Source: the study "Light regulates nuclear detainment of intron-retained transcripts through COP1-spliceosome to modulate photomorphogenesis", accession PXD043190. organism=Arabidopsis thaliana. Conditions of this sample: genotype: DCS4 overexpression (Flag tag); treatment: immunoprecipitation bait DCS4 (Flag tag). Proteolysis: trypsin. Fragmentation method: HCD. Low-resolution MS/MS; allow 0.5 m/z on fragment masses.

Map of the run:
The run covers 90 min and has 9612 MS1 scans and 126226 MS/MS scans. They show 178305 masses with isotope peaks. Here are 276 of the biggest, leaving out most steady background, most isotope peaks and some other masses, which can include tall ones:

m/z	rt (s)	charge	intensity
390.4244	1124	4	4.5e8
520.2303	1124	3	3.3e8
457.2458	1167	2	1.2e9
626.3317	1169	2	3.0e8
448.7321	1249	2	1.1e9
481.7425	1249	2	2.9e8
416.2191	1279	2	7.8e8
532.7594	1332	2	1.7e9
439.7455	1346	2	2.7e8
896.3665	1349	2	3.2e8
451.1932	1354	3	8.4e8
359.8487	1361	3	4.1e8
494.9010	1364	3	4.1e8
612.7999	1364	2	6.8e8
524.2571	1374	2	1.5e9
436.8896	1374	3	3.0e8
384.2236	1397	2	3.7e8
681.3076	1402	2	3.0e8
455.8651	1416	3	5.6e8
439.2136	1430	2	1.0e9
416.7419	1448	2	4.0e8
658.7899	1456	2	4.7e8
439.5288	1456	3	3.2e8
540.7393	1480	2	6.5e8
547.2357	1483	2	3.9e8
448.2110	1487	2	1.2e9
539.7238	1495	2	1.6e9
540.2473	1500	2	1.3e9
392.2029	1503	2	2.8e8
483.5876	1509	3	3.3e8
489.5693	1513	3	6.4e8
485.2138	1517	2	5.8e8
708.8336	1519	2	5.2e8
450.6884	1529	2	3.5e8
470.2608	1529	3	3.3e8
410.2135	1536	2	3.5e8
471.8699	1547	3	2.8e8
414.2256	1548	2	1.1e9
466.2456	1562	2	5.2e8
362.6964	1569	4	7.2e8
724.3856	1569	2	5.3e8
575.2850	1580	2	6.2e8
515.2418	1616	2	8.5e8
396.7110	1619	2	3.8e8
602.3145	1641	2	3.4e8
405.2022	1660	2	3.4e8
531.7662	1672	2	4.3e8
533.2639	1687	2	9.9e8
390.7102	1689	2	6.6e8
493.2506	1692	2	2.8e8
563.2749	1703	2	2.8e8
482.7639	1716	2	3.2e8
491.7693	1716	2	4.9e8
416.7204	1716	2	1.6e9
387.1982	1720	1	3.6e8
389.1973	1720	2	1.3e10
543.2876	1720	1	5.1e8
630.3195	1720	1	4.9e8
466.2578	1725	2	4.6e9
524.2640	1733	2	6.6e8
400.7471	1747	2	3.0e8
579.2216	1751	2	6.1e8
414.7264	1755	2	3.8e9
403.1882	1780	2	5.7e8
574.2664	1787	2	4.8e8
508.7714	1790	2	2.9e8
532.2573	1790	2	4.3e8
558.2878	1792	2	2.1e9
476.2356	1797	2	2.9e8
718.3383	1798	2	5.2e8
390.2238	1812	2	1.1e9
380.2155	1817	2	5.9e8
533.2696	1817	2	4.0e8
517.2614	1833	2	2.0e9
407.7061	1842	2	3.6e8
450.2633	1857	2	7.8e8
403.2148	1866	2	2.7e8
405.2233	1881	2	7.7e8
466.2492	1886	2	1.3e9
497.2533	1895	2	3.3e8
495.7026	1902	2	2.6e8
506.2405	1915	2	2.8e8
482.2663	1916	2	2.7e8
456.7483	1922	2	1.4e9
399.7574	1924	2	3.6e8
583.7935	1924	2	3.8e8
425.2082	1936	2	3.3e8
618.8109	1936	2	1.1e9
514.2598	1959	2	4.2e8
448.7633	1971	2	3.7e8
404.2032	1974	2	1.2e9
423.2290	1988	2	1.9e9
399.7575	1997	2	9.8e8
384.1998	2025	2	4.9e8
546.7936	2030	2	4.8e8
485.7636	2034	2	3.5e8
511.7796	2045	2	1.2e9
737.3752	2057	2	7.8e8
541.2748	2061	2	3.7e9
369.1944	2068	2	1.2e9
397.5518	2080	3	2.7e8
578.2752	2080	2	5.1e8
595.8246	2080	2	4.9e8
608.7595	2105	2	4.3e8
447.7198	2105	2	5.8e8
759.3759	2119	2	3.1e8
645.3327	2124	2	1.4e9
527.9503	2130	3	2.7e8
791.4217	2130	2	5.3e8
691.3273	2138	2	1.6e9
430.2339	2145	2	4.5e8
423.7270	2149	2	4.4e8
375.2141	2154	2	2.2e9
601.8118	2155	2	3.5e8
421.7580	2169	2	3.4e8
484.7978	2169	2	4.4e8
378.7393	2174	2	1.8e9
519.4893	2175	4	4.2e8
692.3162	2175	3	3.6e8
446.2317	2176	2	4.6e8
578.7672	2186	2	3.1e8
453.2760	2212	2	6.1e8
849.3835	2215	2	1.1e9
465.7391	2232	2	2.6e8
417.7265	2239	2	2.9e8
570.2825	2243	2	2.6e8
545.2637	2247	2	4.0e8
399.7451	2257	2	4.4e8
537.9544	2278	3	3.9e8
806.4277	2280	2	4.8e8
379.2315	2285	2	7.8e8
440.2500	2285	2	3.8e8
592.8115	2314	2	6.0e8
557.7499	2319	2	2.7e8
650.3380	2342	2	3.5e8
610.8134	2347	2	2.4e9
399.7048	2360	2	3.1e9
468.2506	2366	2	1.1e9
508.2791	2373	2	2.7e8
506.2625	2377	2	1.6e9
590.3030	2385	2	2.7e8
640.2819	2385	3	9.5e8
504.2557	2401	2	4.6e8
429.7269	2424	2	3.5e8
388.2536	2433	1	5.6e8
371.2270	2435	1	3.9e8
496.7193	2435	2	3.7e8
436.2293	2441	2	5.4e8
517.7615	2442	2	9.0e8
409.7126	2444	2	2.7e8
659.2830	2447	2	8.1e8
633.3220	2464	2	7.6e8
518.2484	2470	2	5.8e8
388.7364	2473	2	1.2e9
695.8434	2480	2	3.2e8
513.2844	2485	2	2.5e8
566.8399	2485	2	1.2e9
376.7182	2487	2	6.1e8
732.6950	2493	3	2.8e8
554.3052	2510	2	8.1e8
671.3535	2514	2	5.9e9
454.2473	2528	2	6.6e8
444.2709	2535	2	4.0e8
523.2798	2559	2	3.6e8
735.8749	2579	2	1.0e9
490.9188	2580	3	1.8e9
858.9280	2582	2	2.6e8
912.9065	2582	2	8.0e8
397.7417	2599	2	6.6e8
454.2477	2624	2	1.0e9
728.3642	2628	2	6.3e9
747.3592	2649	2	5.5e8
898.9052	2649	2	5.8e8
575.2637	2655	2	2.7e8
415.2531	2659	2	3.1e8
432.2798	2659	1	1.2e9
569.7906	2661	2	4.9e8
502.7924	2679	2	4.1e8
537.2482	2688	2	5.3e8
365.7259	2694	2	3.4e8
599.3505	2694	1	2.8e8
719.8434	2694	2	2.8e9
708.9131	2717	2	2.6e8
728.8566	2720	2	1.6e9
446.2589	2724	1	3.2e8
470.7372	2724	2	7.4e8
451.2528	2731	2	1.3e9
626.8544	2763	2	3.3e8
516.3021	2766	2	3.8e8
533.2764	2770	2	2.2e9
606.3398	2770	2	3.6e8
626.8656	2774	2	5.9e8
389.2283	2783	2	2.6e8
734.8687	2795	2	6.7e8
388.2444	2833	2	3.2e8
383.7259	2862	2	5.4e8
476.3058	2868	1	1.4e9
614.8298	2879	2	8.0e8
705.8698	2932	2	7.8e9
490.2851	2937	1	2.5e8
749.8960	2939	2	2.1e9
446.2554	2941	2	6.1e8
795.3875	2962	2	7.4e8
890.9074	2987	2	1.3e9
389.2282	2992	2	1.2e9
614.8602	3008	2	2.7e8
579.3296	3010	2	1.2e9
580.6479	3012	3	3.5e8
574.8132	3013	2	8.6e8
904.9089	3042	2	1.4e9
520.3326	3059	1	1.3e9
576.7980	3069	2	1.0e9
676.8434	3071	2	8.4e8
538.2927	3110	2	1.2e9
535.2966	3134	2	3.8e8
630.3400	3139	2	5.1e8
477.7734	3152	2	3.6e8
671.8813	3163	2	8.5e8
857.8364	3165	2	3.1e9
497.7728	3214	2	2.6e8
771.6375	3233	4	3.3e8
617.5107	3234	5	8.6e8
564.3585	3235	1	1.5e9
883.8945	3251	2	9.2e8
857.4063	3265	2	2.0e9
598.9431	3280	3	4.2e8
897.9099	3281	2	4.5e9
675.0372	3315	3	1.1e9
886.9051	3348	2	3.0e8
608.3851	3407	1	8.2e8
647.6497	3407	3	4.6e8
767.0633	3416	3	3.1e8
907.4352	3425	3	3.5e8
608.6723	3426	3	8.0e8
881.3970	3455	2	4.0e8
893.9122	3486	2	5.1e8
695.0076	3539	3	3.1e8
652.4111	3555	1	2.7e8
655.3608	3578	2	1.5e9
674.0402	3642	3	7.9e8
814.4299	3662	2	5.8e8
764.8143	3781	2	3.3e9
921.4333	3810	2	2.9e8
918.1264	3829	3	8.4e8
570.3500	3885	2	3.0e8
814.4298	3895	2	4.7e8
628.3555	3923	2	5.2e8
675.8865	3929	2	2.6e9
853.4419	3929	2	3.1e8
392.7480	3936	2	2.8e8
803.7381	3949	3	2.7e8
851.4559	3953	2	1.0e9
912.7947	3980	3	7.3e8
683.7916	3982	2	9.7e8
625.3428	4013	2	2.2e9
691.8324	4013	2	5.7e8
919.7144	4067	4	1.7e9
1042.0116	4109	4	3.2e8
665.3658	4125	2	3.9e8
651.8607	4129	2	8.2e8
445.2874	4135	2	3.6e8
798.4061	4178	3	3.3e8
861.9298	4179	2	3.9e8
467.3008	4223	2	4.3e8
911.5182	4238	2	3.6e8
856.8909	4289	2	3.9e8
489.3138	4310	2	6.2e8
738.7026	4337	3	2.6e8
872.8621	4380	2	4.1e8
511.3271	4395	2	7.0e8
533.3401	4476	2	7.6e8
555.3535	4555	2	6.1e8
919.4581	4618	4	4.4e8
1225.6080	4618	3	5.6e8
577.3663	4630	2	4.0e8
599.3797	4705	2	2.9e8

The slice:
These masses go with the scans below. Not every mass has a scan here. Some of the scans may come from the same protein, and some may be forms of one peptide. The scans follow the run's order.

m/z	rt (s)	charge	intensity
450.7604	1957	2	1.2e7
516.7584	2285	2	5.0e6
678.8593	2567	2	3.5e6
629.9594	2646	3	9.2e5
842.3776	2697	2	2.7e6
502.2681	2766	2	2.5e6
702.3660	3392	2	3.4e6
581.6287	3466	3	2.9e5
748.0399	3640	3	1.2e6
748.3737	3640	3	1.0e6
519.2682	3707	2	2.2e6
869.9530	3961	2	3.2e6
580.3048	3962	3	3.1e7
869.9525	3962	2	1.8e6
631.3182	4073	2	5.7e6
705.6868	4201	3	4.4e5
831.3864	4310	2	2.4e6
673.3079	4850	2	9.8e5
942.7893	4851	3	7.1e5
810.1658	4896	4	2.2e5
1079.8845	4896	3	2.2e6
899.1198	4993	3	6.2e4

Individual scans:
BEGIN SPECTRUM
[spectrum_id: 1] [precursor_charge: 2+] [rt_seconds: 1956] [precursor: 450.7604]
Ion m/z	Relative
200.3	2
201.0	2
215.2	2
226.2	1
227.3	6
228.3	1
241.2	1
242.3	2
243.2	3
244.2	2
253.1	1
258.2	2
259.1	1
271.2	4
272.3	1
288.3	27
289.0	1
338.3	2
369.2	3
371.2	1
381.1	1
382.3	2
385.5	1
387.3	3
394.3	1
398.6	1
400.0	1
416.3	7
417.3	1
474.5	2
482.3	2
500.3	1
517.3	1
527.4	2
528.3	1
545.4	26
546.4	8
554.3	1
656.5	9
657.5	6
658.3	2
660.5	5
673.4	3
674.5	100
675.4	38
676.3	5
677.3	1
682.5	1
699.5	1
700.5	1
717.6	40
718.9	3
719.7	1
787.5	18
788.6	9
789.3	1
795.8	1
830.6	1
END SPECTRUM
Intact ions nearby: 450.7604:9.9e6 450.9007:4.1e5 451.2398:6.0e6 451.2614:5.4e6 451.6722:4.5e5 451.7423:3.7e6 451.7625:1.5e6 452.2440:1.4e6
Peptide candidates:
#1 IIEQEIR	90%
Labelled peaks: b2 (227.3), y2-NH3 (271.2), y2 (288.3), b3-H2O (338.3), y4 (545.4), y4 isotope (546.4), y5-H2O (656.5), y5 (674.5), y5 isotope (675.4), y6 (787.5), y6 isotope (788.6)

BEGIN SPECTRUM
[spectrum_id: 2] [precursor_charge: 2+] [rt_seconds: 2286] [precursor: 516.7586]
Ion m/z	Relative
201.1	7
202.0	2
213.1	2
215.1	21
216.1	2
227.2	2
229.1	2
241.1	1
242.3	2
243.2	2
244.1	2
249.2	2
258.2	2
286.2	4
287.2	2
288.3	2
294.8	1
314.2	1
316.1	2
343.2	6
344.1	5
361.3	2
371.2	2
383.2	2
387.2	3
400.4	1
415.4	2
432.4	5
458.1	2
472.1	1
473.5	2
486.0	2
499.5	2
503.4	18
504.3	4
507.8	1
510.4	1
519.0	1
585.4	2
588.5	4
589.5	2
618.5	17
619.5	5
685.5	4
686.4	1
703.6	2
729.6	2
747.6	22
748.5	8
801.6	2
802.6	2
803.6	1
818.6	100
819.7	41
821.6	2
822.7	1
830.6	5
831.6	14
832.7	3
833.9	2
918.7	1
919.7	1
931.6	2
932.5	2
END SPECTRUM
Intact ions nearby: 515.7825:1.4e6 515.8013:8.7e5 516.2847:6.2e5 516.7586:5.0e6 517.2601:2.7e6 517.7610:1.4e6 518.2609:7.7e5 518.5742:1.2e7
Peptide candidates:
#1 TLAEDAAWR	99%
Labelled peaks: b2 (215.1), b3 (286.2), y2-H2O (343.2), y2 (361.3), y3 (432.4), y4 (503.4), y4 isotope (504.3), y5 (618.5), y5 isotope (619.5), y6 (747.6), y6 isotope (748.5), y7 (818.6), y7 isotope (819.7), a8 (830.6), y8 (931.6)

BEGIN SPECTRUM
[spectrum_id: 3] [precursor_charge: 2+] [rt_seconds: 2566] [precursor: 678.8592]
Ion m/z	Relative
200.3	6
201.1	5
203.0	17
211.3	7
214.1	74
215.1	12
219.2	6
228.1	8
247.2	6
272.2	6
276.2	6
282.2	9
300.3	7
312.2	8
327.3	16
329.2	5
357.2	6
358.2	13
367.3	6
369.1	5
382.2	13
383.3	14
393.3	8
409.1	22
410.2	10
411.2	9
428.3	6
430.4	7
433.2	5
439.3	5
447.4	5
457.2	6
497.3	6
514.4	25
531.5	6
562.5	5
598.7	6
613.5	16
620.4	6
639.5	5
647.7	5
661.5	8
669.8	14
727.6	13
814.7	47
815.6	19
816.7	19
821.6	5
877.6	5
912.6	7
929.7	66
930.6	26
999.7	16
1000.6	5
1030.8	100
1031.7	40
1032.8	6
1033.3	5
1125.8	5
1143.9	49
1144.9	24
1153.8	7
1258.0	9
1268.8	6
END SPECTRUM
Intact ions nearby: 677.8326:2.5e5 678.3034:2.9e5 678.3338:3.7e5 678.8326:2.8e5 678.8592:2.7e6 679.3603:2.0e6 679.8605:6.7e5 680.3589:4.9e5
Peptide candidates:
#1 VNLTDSNVRPLE	99%
Labelled peaks: b2 (214.1), b3 (327.3), y3 (358.2), b4 (428.3), y4 (514.4), y5 (613.5), precursor-H2O++ (669.8), y6 (727.6), y7 (814.7), y7 isotope (815.6), y8-NH3 (912.6), y8 (929.7), y8 isotope (930.6), b9 (999.7), b9 isotope (1000.6), y9 (1030.8), y9 isotope (1031.7), y10-H2O (1125.8), y10 (1143.9), y10 isotope (1144.9), y11 (1258.0)

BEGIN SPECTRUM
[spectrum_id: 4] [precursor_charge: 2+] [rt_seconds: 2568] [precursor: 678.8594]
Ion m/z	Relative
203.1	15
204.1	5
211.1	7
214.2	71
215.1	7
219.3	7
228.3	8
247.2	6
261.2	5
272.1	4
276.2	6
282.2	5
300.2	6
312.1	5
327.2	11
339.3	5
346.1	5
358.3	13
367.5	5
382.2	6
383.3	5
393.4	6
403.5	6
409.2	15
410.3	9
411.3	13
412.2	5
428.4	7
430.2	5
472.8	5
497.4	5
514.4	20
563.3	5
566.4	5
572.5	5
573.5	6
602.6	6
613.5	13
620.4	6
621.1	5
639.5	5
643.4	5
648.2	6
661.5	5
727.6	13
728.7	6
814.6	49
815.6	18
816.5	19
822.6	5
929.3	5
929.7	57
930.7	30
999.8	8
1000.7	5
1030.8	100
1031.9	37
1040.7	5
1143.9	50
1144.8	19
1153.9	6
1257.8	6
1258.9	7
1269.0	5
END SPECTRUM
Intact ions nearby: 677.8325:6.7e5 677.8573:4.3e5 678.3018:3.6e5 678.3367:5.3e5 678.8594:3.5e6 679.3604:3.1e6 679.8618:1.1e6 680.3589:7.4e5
Same precursor as scan 3 and at about the same time. Recurring here: scan 3's y4, y5, y6, y7, y8, y9, y10 and y11.
Peptide candidates:
#1 VNLTDSNVRPLE	99%
Labelled peaks: b2 (214.2), y2 (261.2), b3 (327.2), y3 (358.3), b4-NH3 (411.3), b4-NH3 isotope (412.2), b4 (428.4), y4-NH3 (497.4), y4 (514.4), y10++ (572.5), y5 (613.5), y6 (727.6), y6 isotope (728.7), y7 (814.6), y7 isotope (815.6), y8 (929.7), y8 isotope (930.7), b9 (999.8), b9 isotope (1000.7), y9 (1030.8), y9 isotope (1031.9), y10 (1143.9), y10 isotope (1144.8), y11 (1257.8)

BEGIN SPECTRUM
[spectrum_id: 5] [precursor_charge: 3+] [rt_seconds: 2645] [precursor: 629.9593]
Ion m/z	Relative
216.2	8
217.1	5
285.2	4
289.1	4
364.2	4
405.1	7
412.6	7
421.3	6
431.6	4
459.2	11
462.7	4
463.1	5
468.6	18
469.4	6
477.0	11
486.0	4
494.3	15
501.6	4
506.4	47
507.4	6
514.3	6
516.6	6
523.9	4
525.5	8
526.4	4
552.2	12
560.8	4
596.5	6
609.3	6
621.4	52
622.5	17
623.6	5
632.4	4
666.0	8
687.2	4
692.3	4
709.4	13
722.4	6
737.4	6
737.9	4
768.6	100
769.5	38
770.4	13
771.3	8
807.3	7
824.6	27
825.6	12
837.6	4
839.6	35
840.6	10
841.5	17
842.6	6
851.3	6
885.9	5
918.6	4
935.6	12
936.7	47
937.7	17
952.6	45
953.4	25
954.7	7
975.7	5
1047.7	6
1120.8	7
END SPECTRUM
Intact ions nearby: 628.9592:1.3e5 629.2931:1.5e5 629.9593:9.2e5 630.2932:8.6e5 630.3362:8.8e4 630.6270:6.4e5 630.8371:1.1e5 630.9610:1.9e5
Peptide candidates:
#1 TNDQHLDQPAFDTVMR	99%
Labelled peaks: b2 (216.2), b4 (459.2), b8-NH3++ or y8++ (468.6), b8++ (477.0), y4 (506.4), y4 isotope (507.4), b9++ (525.5), b10++ (560.8), b5 (596.5), y5 (621.4), y5 isotope (622.5), b6 (709.4), y6 (768.6), y6 isotope (769.5), b7 (824.6), b7 isotope (825.6), y7 (839.6), y7 isotope (840.6), y8-H2O (918.6), y8 (936.7), y8 isotope (937.7), b8 (952.6), b8 isotope (953.4), y9-NH3 (1047.7), b10 (1120.8)

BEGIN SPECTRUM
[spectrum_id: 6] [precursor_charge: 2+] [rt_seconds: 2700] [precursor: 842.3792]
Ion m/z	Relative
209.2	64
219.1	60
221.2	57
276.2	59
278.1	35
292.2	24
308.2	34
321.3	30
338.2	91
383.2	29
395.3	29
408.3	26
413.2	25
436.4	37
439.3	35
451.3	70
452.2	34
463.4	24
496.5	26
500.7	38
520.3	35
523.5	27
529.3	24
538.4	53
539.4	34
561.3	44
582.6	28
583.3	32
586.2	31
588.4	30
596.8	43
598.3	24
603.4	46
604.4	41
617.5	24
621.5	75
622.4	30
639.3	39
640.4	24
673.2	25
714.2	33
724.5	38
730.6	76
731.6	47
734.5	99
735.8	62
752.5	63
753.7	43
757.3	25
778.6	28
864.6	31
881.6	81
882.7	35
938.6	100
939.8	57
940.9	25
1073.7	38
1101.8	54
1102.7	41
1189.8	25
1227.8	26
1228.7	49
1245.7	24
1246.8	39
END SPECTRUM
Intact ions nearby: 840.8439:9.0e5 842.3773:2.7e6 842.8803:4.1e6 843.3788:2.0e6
Peptide candidates:
#1 AHELSTIEGYSGYGAE	99%
Labelled peaks: b2 (209.2), y2 (219.1), y3 (276.2), b3 (338.2), y4 (439.3), b4 (451.3), y5 (496.5), b5-H2O (520.3), b5 (538.4), y6 (583.3), b6-H2O (621.5), b6-H2O isotope (622.4), b6 (639.3), b7-H2O (734.5), b7 (752.5), b8 (881.6), b8 isotope (882.7), b9 (938.6), b9 isotope (939.8), b10 (1101.8), b10 isotope (1102.7), b12-H2O (1227.8), b12 (1245.7)

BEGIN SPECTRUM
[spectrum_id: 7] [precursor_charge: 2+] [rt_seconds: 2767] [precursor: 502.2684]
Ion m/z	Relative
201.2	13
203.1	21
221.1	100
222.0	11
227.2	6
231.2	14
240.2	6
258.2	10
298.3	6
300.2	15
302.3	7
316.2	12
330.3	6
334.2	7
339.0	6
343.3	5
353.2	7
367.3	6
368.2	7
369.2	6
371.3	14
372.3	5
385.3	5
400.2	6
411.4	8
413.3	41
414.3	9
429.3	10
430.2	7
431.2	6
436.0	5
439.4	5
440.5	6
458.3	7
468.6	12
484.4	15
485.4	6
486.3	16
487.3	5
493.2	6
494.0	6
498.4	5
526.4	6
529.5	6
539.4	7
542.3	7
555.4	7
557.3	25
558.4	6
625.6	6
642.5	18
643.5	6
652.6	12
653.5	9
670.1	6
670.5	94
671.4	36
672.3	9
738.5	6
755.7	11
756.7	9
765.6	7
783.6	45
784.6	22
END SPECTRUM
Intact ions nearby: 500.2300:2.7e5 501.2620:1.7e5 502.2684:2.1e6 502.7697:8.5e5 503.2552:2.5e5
Peptide candidates:
#1 KELDALLSD	99%
Labelled peaks: y2-H2O (203.1), y2 (221.1), b2-H2O (240.2), b2 (258.2), y3-H2O (316.2), y3 (334.2), a3 (343.3), b3-H2O (353.2), b3 (371.3), y4-H2O (429.3), a4 (458.3), b4 (486.3), b4 isotope (487.3), b5-H2O (539.4), b5 (557.3), b5 isotope (558.4), b6 (670.5), b6 isotope (671.4), b7 (783.6), b7 isotope (784.6)

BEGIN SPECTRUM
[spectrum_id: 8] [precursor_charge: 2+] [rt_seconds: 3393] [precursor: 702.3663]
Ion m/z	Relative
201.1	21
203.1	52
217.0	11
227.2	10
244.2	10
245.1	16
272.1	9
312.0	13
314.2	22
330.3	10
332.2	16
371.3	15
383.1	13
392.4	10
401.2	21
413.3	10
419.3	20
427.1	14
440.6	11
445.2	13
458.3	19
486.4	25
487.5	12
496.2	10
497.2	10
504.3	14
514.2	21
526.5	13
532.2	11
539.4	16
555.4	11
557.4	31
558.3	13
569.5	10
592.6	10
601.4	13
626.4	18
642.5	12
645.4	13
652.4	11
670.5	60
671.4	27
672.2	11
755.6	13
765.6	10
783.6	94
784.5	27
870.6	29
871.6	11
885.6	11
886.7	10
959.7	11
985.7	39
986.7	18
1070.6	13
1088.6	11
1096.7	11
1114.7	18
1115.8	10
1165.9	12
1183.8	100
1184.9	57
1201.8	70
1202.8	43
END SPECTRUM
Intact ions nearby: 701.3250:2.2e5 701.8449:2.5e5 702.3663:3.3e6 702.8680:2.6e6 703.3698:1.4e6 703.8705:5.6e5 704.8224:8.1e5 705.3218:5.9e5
Relative to scan 7, this peptide measures about 400.20 Da heavier. Recurring here: that scan's b3, b4, b5, b6 and b7.
Peptide candidates:
#1 KELDALLSDESLA	99%
Labelled peaks: y2 (203.1), b3 (371.3), y4 (419.3), a4 (458.3), b4 (486.4), b5-H2O (539.4), b5 (557.4), b5 isotope (558.3), a6 (642.5), b6-H2O (652.4), b6 (670.5), b6 isotope (671.4), a7 (755.6), b7-H2O (765.6), b7 (783.6), b7 isotope (784.5), b8 (870.6), b8 isotope (871.6), b9 (985.7), b9 isotope (986.7), b10-H2O (1096.7), b10 (1114.7), b10 isotope (1115.8), b11 (1201.8), b11 isotope (1202.8)

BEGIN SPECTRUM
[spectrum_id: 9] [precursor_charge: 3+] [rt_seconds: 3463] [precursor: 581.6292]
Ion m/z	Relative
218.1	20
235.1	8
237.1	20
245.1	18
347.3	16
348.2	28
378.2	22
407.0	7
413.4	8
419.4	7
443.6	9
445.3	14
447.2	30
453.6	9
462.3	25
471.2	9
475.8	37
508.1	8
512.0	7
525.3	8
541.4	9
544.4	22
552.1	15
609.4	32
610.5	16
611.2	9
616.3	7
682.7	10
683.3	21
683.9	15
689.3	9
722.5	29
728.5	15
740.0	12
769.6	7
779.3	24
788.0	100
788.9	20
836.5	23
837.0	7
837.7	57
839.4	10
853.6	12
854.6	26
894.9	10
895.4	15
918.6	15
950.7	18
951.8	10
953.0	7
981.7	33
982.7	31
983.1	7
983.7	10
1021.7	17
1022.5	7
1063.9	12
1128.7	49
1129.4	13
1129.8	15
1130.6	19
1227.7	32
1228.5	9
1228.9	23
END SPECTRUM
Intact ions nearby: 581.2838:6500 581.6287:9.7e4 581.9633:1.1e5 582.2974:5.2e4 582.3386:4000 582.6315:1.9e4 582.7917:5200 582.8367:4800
Peptide candidates:
#1 APPLHVFSGDIFDEAK	99%
Labelled peaks: y3 (347.3), y7++ (419.4), y4 (462.3), y5 (609.4), y5 isotope (610.5), y12++ (683.3), y6 (722.5), y14++ (788.0), y15++ (836.5), y7 (837.7), y9 (981.7), b10 (1021.7), b10 isotope (1022.5), y10 (1128.7), y11 (1227.7), y11 isotope (1228.5)

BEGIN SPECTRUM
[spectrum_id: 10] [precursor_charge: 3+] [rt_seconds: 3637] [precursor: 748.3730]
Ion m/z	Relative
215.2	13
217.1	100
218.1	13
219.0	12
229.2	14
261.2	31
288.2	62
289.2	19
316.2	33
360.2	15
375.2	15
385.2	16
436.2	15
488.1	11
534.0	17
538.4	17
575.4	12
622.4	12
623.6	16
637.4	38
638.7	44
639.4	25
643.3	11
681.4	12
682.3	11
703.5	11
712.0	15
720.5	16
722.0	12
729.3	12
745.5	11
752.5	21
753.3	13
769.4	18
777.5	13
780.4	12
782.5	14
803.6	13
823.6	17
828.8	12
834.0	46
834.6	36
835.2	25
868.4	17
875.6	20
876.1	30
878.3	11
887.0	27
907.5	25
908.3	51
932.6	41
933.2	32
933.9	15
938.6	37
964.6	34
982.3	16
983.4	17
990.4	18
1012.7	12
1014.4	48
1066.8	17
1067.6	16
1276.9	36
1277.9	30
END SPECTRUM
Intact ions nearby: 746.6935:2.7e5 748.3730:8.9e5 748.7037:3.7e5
Peptide candidates:
#1 SEVLM(+15.99)INYPIKDADSFDLR at M+1	99%
Labelled peaks: b2 (217.1), y2 (288.2), b3 (316.2), y3-H2O (385.2), y9++ (534.0), y5 (637.4), y11++ (638.7), y16+++ (643.3), y12++ (720.5), y6 (752.5), y6 isotope (753.3), y13++ (777.5), b14++ or b7 (803.6), y14++ (834.0), y15++ (907.5), y8 (938.6), y11 (1276.9), y11 isotope (1277.9)

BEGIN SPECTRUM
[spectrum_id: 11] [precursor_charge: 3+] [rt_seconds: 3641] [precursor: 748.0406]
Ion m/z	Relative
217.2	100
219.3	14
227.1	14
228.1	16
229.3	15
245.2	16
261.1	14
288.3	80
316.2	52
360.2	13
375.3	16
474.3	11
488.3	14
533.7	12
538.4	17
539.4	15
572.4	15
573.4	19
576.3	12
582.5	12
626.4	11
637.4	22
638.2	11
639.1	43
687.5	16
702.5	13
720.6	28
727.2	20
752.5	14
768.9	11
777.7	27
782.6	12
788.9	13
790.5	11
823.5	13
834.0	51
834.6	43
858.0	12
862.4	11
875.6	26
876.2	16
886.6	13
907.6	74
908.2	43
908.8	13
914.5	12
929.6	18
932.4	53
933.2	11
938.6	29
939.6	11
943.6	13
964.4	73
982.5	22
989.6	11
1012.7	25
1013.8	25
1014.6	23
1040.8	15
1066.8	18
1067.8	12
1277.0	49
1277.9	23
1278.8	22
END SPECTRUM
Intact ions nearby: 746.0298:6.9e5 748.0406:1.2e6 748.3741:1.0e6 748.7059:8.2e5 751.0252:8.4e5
Peptide candidates:
#1 SEVLM(+15.99)INYPIKDADSFDLR	99%
Labelled peaks: b2 (217.2), y2 (288.3), b3 (316.2), y9++ (533.7), b5 (576.3), y5 (637.4), y5 isotope (638.2), y11++ (639.1), y12++ (720.6), y6 (752.5), y13++ (777.7), y7 (823.5), y14++ (834.0), y15++ (907.6), y8 or a8 (938.6), y16++ (964.4), y17++ (1013.8)

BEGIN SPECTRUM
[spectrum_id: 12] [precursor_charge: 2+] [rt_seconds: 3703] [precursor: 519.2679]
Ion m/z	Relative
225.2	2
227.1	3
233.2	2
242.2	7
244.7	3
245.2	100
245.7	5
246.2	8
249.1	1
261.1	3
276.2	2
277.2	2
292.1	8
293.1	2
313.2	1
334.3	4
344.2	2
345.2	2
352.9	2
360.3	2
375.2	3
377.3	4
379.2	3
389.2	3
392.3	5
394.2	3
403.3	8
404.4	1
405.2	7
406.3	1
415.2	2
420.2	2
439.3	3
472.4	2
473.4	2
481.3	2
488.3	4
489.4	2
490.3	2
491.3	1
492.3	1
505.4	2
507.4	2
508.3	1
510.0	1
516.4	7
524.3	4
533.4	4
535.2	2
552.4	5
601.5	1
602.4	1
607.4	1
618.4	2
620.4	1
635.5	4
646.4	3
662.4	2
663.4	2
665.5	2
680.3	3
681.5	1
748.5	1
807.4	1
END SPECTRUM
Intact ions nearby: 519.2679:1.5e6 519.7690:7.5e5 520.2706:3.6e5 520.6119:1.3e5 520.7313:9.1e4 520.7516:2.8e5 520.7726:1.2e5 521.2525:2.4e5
Peptide candidates:
#1 LQAGYLFPE	98%
Labelled peaks: y2-H2O (227.1), b2 (242.2), y2 (245.2), y3 (392.3), b5-NH3 (516.4), b5 (533.4), b6 (646.4)

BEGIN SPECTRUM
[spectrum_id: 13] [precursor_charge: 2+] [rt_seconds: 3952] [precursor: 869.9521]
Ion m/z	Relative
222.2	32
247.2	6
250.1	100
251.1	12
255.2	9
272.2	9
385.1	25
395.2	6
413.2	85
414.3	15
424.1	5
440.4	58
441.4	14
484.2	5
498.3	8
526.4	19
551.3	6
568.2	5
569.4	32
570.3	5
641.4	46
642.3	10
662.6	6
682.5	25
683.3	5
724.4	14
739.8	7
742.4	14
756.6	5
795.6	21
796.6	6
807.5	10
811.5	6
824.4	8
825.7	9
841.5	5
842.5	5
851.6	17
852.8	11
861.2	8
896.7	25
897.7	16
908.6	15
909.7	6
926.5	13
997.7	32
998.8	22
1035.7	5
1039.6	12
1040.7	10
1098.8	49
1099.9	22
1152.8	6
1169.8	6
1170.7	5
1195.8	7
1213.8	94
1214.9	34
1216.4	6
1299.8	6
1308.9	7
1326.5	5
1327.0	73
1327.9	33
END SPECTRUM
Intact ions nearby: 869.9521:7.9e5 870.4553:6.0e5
Peptide candidates:
#1 IPSDLDDLGLLFGGGLH	99%
Labelled peaks: b4-H2O (395.2), b4 (413.2), b4 isotope (414.3), y5 (440.4), y5 isotope (441.4), a5 (498.3), b5 (526.4), y6-H2O (569.4), y6-H2O isotope (570.3), b6 (641.4), b6 isotope (642.3), y7-H2O (682.5), y7-H2O isotope (683.3), b7 (756.6), y8-H2O (795.6), y8-H2O isotope (796.6), a8 (841.5), b8-H2O (851.6), b8-H2O isotope (852.8), precursor-H2O++ (861.2), b9-H2O (908.6), b9-H2O isotope (909.7), b9 (926.5), b10 (1039.6), b10 isotope (1040.7), y11 (1098.8), y11 isotope (1099.9), b11 (1152.8), y12-H2O (1195.8), y12 (1213.8), y12 isotope (1214.9), b12 (1299.8), y13-H2O (1308.9), y13 (1327.0), y13 isotope (1327.9)

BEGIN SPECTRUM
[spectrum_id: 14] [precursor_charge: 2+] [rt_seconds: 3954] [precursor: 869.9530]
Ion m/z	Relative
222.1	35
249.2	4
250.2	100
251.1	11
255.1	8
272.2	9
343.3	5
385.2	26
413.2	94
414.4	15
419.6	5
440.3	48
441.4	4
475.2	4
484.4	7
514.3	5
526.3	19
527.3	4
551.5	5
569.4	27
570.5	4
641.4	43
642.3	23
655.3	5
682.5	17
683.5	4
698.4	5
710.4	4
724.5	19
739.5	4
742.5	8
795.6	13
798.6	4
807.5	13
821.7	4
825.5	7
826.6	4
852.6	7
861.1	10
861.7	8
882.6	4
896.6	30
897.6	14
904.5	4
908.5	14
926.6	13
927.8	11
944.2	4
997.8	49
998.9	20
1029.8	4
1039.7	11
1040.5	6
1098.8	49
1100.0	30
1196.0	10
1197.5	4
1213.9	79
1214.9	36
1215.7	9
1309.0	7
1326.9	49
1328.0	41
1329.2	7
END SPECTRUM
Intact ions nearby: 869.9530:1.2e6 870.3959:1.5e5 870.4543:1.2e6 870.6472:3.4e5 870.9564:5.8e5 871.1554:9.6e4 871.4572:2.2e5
Peptide candidates:
#1 IPSDLDDLGLLFGGGLH	30%
Labelled peaks: a4 (385.2), b4 (413.2), b4 isotope (414.4), y5 (440.3), y5 isotope (441.4), b5 (526.3), b5 isotope (527.3), y6-H2O (569.4), y6-H2O isotope (570.5), b6 (641.4), b6 isotope (642.3), y7-H2O (682.5), y7-H2O isotope (683.5), precursor-H2O++ (861.1), b9-H2O (908.5), b9 (926.6), b10 (1039.7), b10 isotope (1040.5), y11 (1098.8), y12 (1213.9), y12 isotope (1214.9), y13-H2O (1309.0), y13 (1326.9), y13 isotope (1328.0)

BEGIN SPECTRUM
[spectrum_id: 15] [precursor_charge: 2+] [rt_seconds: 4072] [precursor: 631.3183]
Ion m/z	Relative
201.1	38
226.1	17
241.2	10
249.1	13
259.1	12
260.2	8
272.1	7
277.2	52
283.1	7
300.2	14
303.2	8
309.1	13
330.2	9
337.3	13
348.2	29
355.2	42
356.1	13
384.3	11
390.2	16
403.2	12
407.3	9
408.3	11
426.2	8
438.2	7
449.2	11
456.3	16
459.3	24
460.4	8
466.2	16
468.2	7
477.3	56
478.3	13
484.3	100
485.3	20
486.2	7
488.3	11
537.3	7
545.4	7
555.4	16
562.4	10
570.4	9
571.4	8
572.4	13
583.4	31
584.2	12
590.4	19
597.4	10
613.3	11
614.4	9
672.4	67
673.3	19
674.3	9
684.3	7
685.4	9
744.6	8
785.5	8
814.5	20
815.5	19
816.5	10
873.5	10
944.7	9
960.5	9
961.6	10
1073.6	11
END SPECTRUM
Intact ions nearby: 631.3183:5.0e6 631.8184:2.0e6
Peptide candidates:
#1 SIFEIPGAEEVA	99%
Labelled peaks: b2 (201.1), b3-H2O (330.2), b3 (348.2), a4 (449.2), b4-H2O (459.3), b4-H2O isotope (460.4), b4 (477.3), b4 isotope (478.3), a5 (562.4), b5-H2O (572.4), b5 (590.4), y7 (672.4), y7 isotope (673.3), b7 (744.6), y8 (785.5), b9 (944.7), b10 (1073.6)

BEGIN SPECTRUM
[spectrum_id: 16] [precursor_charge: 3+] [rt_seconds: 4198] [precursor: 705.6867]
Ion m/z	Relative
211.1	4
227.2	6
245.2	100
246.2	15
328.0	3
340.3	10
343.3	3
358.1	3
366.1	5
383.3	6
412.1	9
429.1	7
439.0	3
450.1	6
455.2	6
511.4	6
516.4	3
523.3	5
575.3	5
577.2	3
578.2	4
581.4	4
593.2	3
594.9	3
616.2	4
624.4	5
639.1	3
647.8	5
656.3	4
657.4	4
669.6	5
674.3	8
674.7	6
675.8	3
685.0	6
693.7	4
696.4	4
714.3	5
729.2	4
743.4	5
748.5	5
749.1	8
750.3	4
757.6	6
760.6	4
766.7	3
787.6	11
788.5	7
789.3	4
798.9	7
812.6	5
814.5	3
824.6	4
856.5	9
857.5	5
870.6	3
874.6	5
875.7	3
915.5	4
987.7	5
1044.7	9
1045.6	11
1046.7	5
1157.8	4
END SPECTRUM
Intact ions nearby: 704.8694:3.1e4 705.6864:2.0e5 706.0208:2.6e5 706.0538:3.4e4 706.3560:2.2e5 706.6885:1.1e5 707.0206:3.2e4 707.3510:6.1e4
Peptide candidates:
#1 YPDAQVISLGIGDTTEPIPE	99%
Labelled peaks: y2-H2O (227.2), y2 (245.2), y3-H2O (340.3), y4 (455.2), b5 (575.3), b6 (674.3), b7 (787.6), b7 isotope (788.5), b8-H2O (856.5), b8 (874.6), b9 (987.7), b10 (1044.7), b11 (1157.8)

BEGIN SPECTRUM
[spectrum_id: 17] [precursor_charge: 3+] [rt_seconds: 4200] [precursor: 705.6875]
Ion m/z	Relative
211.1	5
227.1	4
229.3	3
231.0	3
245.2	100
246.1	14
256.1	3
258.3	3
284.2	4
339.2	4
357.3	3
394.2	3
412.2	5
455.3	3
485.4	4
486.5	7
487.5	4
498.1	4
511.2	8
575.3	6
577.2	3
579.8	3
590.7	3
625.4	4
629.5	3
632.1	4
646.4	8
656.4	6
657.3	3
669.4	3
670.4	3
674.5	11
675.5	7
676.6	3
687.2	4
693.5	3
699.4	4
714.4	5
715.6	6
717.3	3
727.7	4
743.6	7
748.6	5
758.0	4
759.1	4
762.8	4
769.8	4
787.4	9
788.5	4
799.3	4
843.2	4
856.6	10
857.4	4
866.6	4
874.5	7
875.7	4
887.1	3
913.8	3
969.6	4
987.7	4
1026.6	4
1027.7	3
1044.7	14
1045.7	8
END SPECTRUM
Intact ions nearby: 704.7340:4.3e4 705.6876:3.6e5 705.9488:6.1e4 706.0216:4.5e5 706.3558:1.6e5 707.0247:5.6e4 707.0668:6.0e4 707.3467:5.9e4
The same precursor as scan 16 and at about the same time. Shared peaks include that scan's b5, b6, b7, b8, b9, b10, y2 and y4.
Peptide candidates:
#1 YPDAQVISLGIGDTTEPIPE	90%
Labelled peaks: y2 (245.2), y4 (455.3), b5 (575.3), a6 (646.4), b6 (674.5), b7 (787.4), b7 isotope (788.5), b8-H2O (856.6), b8-H2O isotope (857.4), b8 (874.5), b8 isotope (875.7), b9-H2O (969.6), b9 (987.7), b10-H2O (1026.6), b10 (1044.7), b10 isotope (1045.7)

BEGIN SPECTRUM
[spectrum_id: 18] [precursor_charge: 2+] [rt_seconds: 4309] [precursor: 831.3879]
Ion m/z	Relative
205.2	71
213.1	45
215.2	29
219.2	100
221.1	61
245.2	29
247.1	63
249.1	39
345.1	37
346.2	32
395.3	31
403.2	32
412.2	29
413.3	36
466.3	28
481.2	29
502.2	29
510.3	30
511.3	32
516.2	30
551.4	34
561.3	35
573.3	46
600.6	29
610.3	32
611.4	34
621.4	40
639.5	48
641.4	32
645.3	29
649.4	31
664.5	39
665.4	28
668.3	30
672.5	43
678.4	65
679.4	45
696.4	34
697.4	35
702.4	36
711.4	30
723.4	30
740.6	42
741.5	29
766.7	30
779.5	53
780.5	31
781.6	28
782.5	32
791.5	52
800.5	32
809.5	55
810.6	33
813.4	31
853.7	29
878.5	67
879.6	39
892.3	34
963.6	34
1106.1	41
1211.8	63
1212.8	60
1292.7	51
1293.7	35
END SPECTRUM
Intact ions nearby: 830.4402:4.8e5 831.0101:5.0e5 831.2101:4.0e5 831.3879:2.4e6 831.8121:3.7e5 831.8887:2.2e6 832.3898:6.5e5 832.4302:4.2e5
Peptide candidates:
#1 TFYGGLGIGDDDVFVS	90%
Labelled peaks: y2 (205.2), a2 (221.1), b2 (249.1), b3 (412.2), b6-H2O (621.4), b6 (639.5), b7-H2O (678.4), b7 (696.4), b8 (809.5), b8 isotope (810.6), y8 (853.7)

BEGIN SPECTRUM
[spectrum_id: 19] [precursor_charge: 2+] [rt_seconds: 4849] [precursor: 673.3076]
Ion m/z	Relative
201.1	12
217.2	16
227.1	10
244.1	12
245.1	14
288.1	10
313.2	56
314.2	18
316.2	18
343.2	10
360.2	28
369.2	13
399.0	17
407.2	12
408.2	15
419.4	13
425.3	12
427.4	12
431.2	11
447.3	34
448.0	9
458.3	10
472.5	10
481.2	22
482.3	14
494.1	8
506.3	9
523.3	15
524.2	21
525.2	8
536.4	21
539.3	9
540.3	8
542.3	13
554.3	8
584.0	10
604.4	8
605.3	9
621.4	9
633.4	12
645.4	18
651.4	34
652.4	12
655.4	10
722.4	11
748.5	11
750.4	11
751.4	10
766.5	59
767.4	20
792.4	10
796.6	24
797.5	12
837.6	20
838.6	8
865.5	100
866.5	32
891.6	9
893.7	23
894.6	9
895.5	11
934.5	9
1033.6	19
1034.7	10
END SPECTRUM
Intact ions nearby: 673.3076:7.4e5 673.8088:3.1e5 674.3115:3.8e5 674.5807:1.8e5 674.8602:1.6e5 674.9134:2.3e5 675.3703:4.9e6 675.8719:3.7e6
Peptide candidates:
#1 DPFYQDVPAFF	99%
Labelled peaks: y2 (313.2), b3 (360.2), y4 (481.2), b4 (523.3), b5-H2O (633.4), b5 (651.4), b5 isotope (652.4), b6-H2O (748.5), b6 (766.5), b6 isotope (767.4), b7 (865.5), b7 isotope (866.5), b9 (1033.6), b9 isotope (1034.7)

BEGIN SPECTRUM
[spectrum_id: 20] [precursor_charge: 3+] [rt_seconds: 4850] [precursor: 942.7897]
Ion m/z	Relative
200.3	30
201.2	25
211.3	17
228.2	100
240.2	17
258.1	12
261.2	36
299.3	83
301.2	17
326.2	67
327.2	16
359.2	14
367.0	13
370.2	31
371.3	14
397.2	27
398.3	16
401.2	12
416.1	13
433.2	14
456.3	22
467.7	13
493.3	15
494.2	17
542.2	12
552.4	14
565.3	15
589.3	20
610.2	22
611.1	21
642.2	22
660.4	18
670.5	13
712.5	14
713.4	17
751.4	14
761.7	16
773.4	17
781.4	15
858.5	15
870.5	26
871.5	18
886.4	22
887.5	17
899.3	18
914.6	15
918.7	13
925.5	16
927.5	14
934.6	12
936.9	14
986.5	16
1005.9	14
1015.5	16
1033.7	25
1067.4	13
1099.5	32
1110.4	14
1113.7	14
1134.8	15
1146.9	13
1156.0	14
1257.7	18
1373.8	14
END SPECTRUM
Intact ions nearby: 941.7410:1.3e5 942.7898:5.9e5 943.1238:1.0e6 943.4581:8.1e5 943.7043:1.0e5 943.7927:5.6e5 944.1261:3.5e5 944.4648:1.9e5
Peptide candidates:
#1 NIAAPLDPAAFSDAVVQIYHDNAGDLE	90%
Labelled peaks: a2 (200.3), b2 (228.2), y2 (261.2), b3 (299.3), b4 (370.2), y4 (433.2), a6 (552.4), y8 (870.5), y8 isotope (871.5), b10 (934.6), precursor-H2O+++ (936.9), y9-H2O (1015.5)

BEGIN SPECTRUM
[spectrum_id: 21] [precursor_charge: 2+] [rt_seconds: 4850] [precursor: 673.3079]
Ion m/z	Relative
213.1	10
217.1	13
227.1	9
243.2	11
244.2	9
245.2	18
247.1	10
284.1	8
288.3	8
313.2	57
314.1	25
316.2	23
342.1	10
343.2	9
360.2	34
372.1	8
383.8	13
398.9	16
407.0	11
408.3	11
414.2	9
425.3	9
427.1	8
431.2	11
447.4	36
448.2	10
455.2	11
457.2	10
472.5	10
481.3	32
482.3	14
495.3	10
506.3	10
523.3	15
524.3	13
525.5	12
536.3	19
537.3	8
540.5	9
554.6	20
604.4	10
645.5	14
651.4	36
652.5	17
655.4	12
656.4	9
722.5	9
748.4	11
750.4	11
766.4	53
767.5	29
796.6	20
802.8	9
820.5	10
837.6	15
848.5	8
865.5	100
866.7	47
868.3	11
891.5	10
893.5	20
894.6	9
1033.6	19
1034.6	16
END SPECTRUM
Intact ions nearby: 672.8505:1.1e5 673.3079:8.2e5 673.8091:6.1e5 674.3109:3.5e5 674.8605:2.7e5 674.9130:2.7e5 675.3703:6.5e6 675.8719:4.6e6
Same precursor as scan 19 and at about the same time. The peaks in common include that scan's b3, b4, b5, b6, b7, b9, y2 and y4.
Peptide candidates:
#1 DPFYQDVPAFF	99%
Labelled peaks: b2 (213.1), y2 (313.2), b3 (360.2), y4 (481.3), y4 isotope (482.3), a4 (495.3), b4 (523.3), b5 (651.4), b5 isotope (652.5), b6-H2O (748.4), b6 (766.4), b6 isotope (767.5), b7-NH3 (848.5), b7 (865.5), b7 isotope (866.7), b9 (1033.6)

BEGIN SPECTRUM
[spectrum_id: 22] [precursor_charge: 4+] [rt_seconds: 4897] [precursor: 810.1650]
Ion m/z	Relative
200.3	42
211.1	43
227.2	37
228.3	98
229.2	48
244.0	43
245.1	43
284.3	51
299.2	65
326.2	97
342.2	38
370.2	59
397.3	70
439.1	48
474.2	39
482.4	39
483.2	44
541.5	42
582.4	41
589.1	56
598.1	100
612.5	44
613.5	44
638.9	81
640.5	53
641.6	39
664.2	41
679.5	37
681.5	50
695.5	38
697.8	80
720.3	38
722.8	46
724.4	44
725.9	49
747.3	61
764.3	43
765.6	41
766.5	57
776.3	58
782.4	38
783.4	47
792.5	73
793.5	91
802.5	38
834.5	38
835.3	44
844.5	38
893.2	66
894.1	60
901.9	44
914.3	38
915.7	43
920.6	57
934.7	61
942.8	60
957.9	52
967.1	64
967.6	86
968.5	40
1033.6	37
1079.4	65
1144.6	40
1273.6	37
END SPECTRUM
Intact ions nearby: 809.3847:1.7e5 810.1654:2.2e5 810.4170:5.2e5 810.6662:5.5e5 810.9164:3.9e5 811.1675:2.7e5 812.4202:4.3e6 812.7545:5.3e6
Relative to scan 20, this peptide measures about 411.28 Da heavier. Shared peaks include that scan's b2, b3, b4 and b10. Moved by the same mass: that scan's y4 to 844.5 (y8 here).
Peptide candidates:
#1 NIAAPLDPAAFSDAVVQIYHDNAGDLELVAK	90%
Labelled peaks: a2 or y2-H2O (200.3), b2 (228.3), b3 (299.2), b4 (370.2), b7 (695.5), b8 (792.5), y8 (844.5), y16++ (893.2), y9 (915.7), b10 (934.7), y17++ (942.8), y20++ (1079.4), y11 (1144.6)

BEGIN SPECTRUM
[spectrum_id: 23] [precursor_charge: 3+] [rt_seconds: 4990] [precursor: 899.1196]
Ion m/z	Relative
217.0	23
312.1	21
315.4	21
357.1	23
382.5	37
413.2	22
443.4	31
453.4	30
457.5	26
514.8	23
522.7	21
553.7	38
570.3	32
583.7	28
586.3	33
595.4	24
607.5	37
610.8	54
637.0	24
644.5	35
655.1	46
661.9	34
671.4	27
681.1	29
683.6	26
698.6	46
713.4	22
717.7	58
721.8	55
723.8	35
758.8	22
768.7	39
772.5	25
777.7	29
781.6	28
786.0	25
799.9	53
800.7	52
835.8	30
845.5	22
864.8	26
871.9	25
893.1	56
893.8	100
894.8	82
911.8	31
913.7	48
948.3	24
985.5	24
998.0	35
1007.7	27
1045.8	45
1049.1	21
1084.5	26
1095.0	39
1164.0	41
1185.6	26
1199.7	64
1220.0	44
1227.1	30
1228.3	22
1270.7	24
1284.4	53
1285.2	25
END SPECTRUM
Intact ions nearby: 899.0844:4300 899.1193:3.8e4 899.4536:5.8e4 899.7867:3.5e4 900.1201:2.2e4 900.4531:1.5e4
Peptide candidates:
#1 KNQDIVTLILDMIDKQEDSDSFK	25%
Labelled peaks: b10++ (570.3), y5 (583.7), y6 or b6 (698.6), y12++ (721.8), b7-H2O (781.6), b7 (799.9), b9-H2O (1007.7), y22++ (1284.4)

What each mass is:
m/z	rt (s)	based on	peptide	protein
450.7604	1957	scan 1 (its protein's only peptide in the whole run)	IIEQEIR	TRN1 (rests on one peptide)
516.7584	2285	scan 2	TLAEDAAWR	hypothetical protein (A0A7G2DRW8)
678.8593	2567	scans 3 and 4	VNLTDSNVRPLE	SAR1A
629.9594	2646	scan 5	TNDQHLDQPAFDTVMR	GDI2
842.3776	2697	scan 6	AHELSTIEGYSGYGAE	DAP
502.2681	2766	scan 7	KELDALLSD	SAR1A
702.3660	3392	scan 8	KELDALLSDESLA	SAR1A
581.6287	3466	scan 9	APPLHVFSGDIFDEAK	RRP5
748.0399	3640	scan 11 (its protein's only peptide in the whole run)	SEVLM(+15.99)INYPIKDADSFDLR	LSF1 (rests on one peptide)
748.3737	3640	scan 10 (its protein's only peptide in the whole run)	SEVLM(+15.99)INYPIKDADSFDLR at M+1	LSF1 (rests on one peptide)
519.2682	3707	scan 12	LQAGYLFPE	DAP
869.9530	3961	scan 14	IPSDLDDLGLLFGGGLH (only a guess)	RRP5, if the peptide is right
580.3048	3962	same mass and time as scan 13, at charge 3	IPSDLDDLGLLFGGGLH	RRP5
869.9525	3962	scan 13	IPSDLDDLGLLFGGGLH	RRP5
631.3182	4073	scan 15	SIFEIPGAEEVA	DAP
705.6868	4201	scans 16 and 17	YPDAQVISLGIGDTTEPIPE	DAP
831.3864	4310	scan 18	TFYGGLGIGDDDVFVS	DAP
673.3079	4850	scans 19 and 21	DPFYQDVPAFF	FHY1
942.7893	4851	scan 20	NIAAPLDPAAFSDAVVQIYHDNAGDLE	Gb|AAD26879.1 (Q9FG63)
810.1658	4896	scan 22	NIAAPLDPAAFSDAVVQIYHDNAGDLELVAK	Gb|AAD26879.1 (Q9FG63)
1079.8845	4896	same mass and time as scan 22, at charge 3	NIAAPLDPAAFSDAVVQIYHDNAGDLELVAK	Gb|AAD26879.1 (Q9FG63)
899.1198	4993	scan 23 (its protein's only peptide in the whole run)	KNQDIVTLILDMIDKQEDSDSFK (only a guess)	CYP71B2, if the peptide is right (rests on one peptide)

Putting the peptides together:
- Scans 3, 4, 7 and 8: 3 peptides of Small COPII coat GTPase SAR1A (SAR1A, O04834). These scans cover residues 108-120 and 158-169 of its 193 residues.
- Scans 6, 12, 15, 16, 17 and 18: 5 peptides of LL-diaminopimelate aminotransferase, chloroplastic (DAP, Q93ZN9). These scans cover residues 68-76, 88-107, 117-132, 145-160 and 286-297 of its 461 residues.
- Scans 9 and 13: 2 peptides of rRNA biogenesis protein RRP5 (RRP5, F4J8K6). These scans cover residues 94-110 and 392-407 of its 1920 residues. Scan 14 may belong here too.
- Scans 20 and 22: 2 peptides of Gb|AAD26879.1 (Q9FG63). These scans cover residues 38-68 of its 429 residues.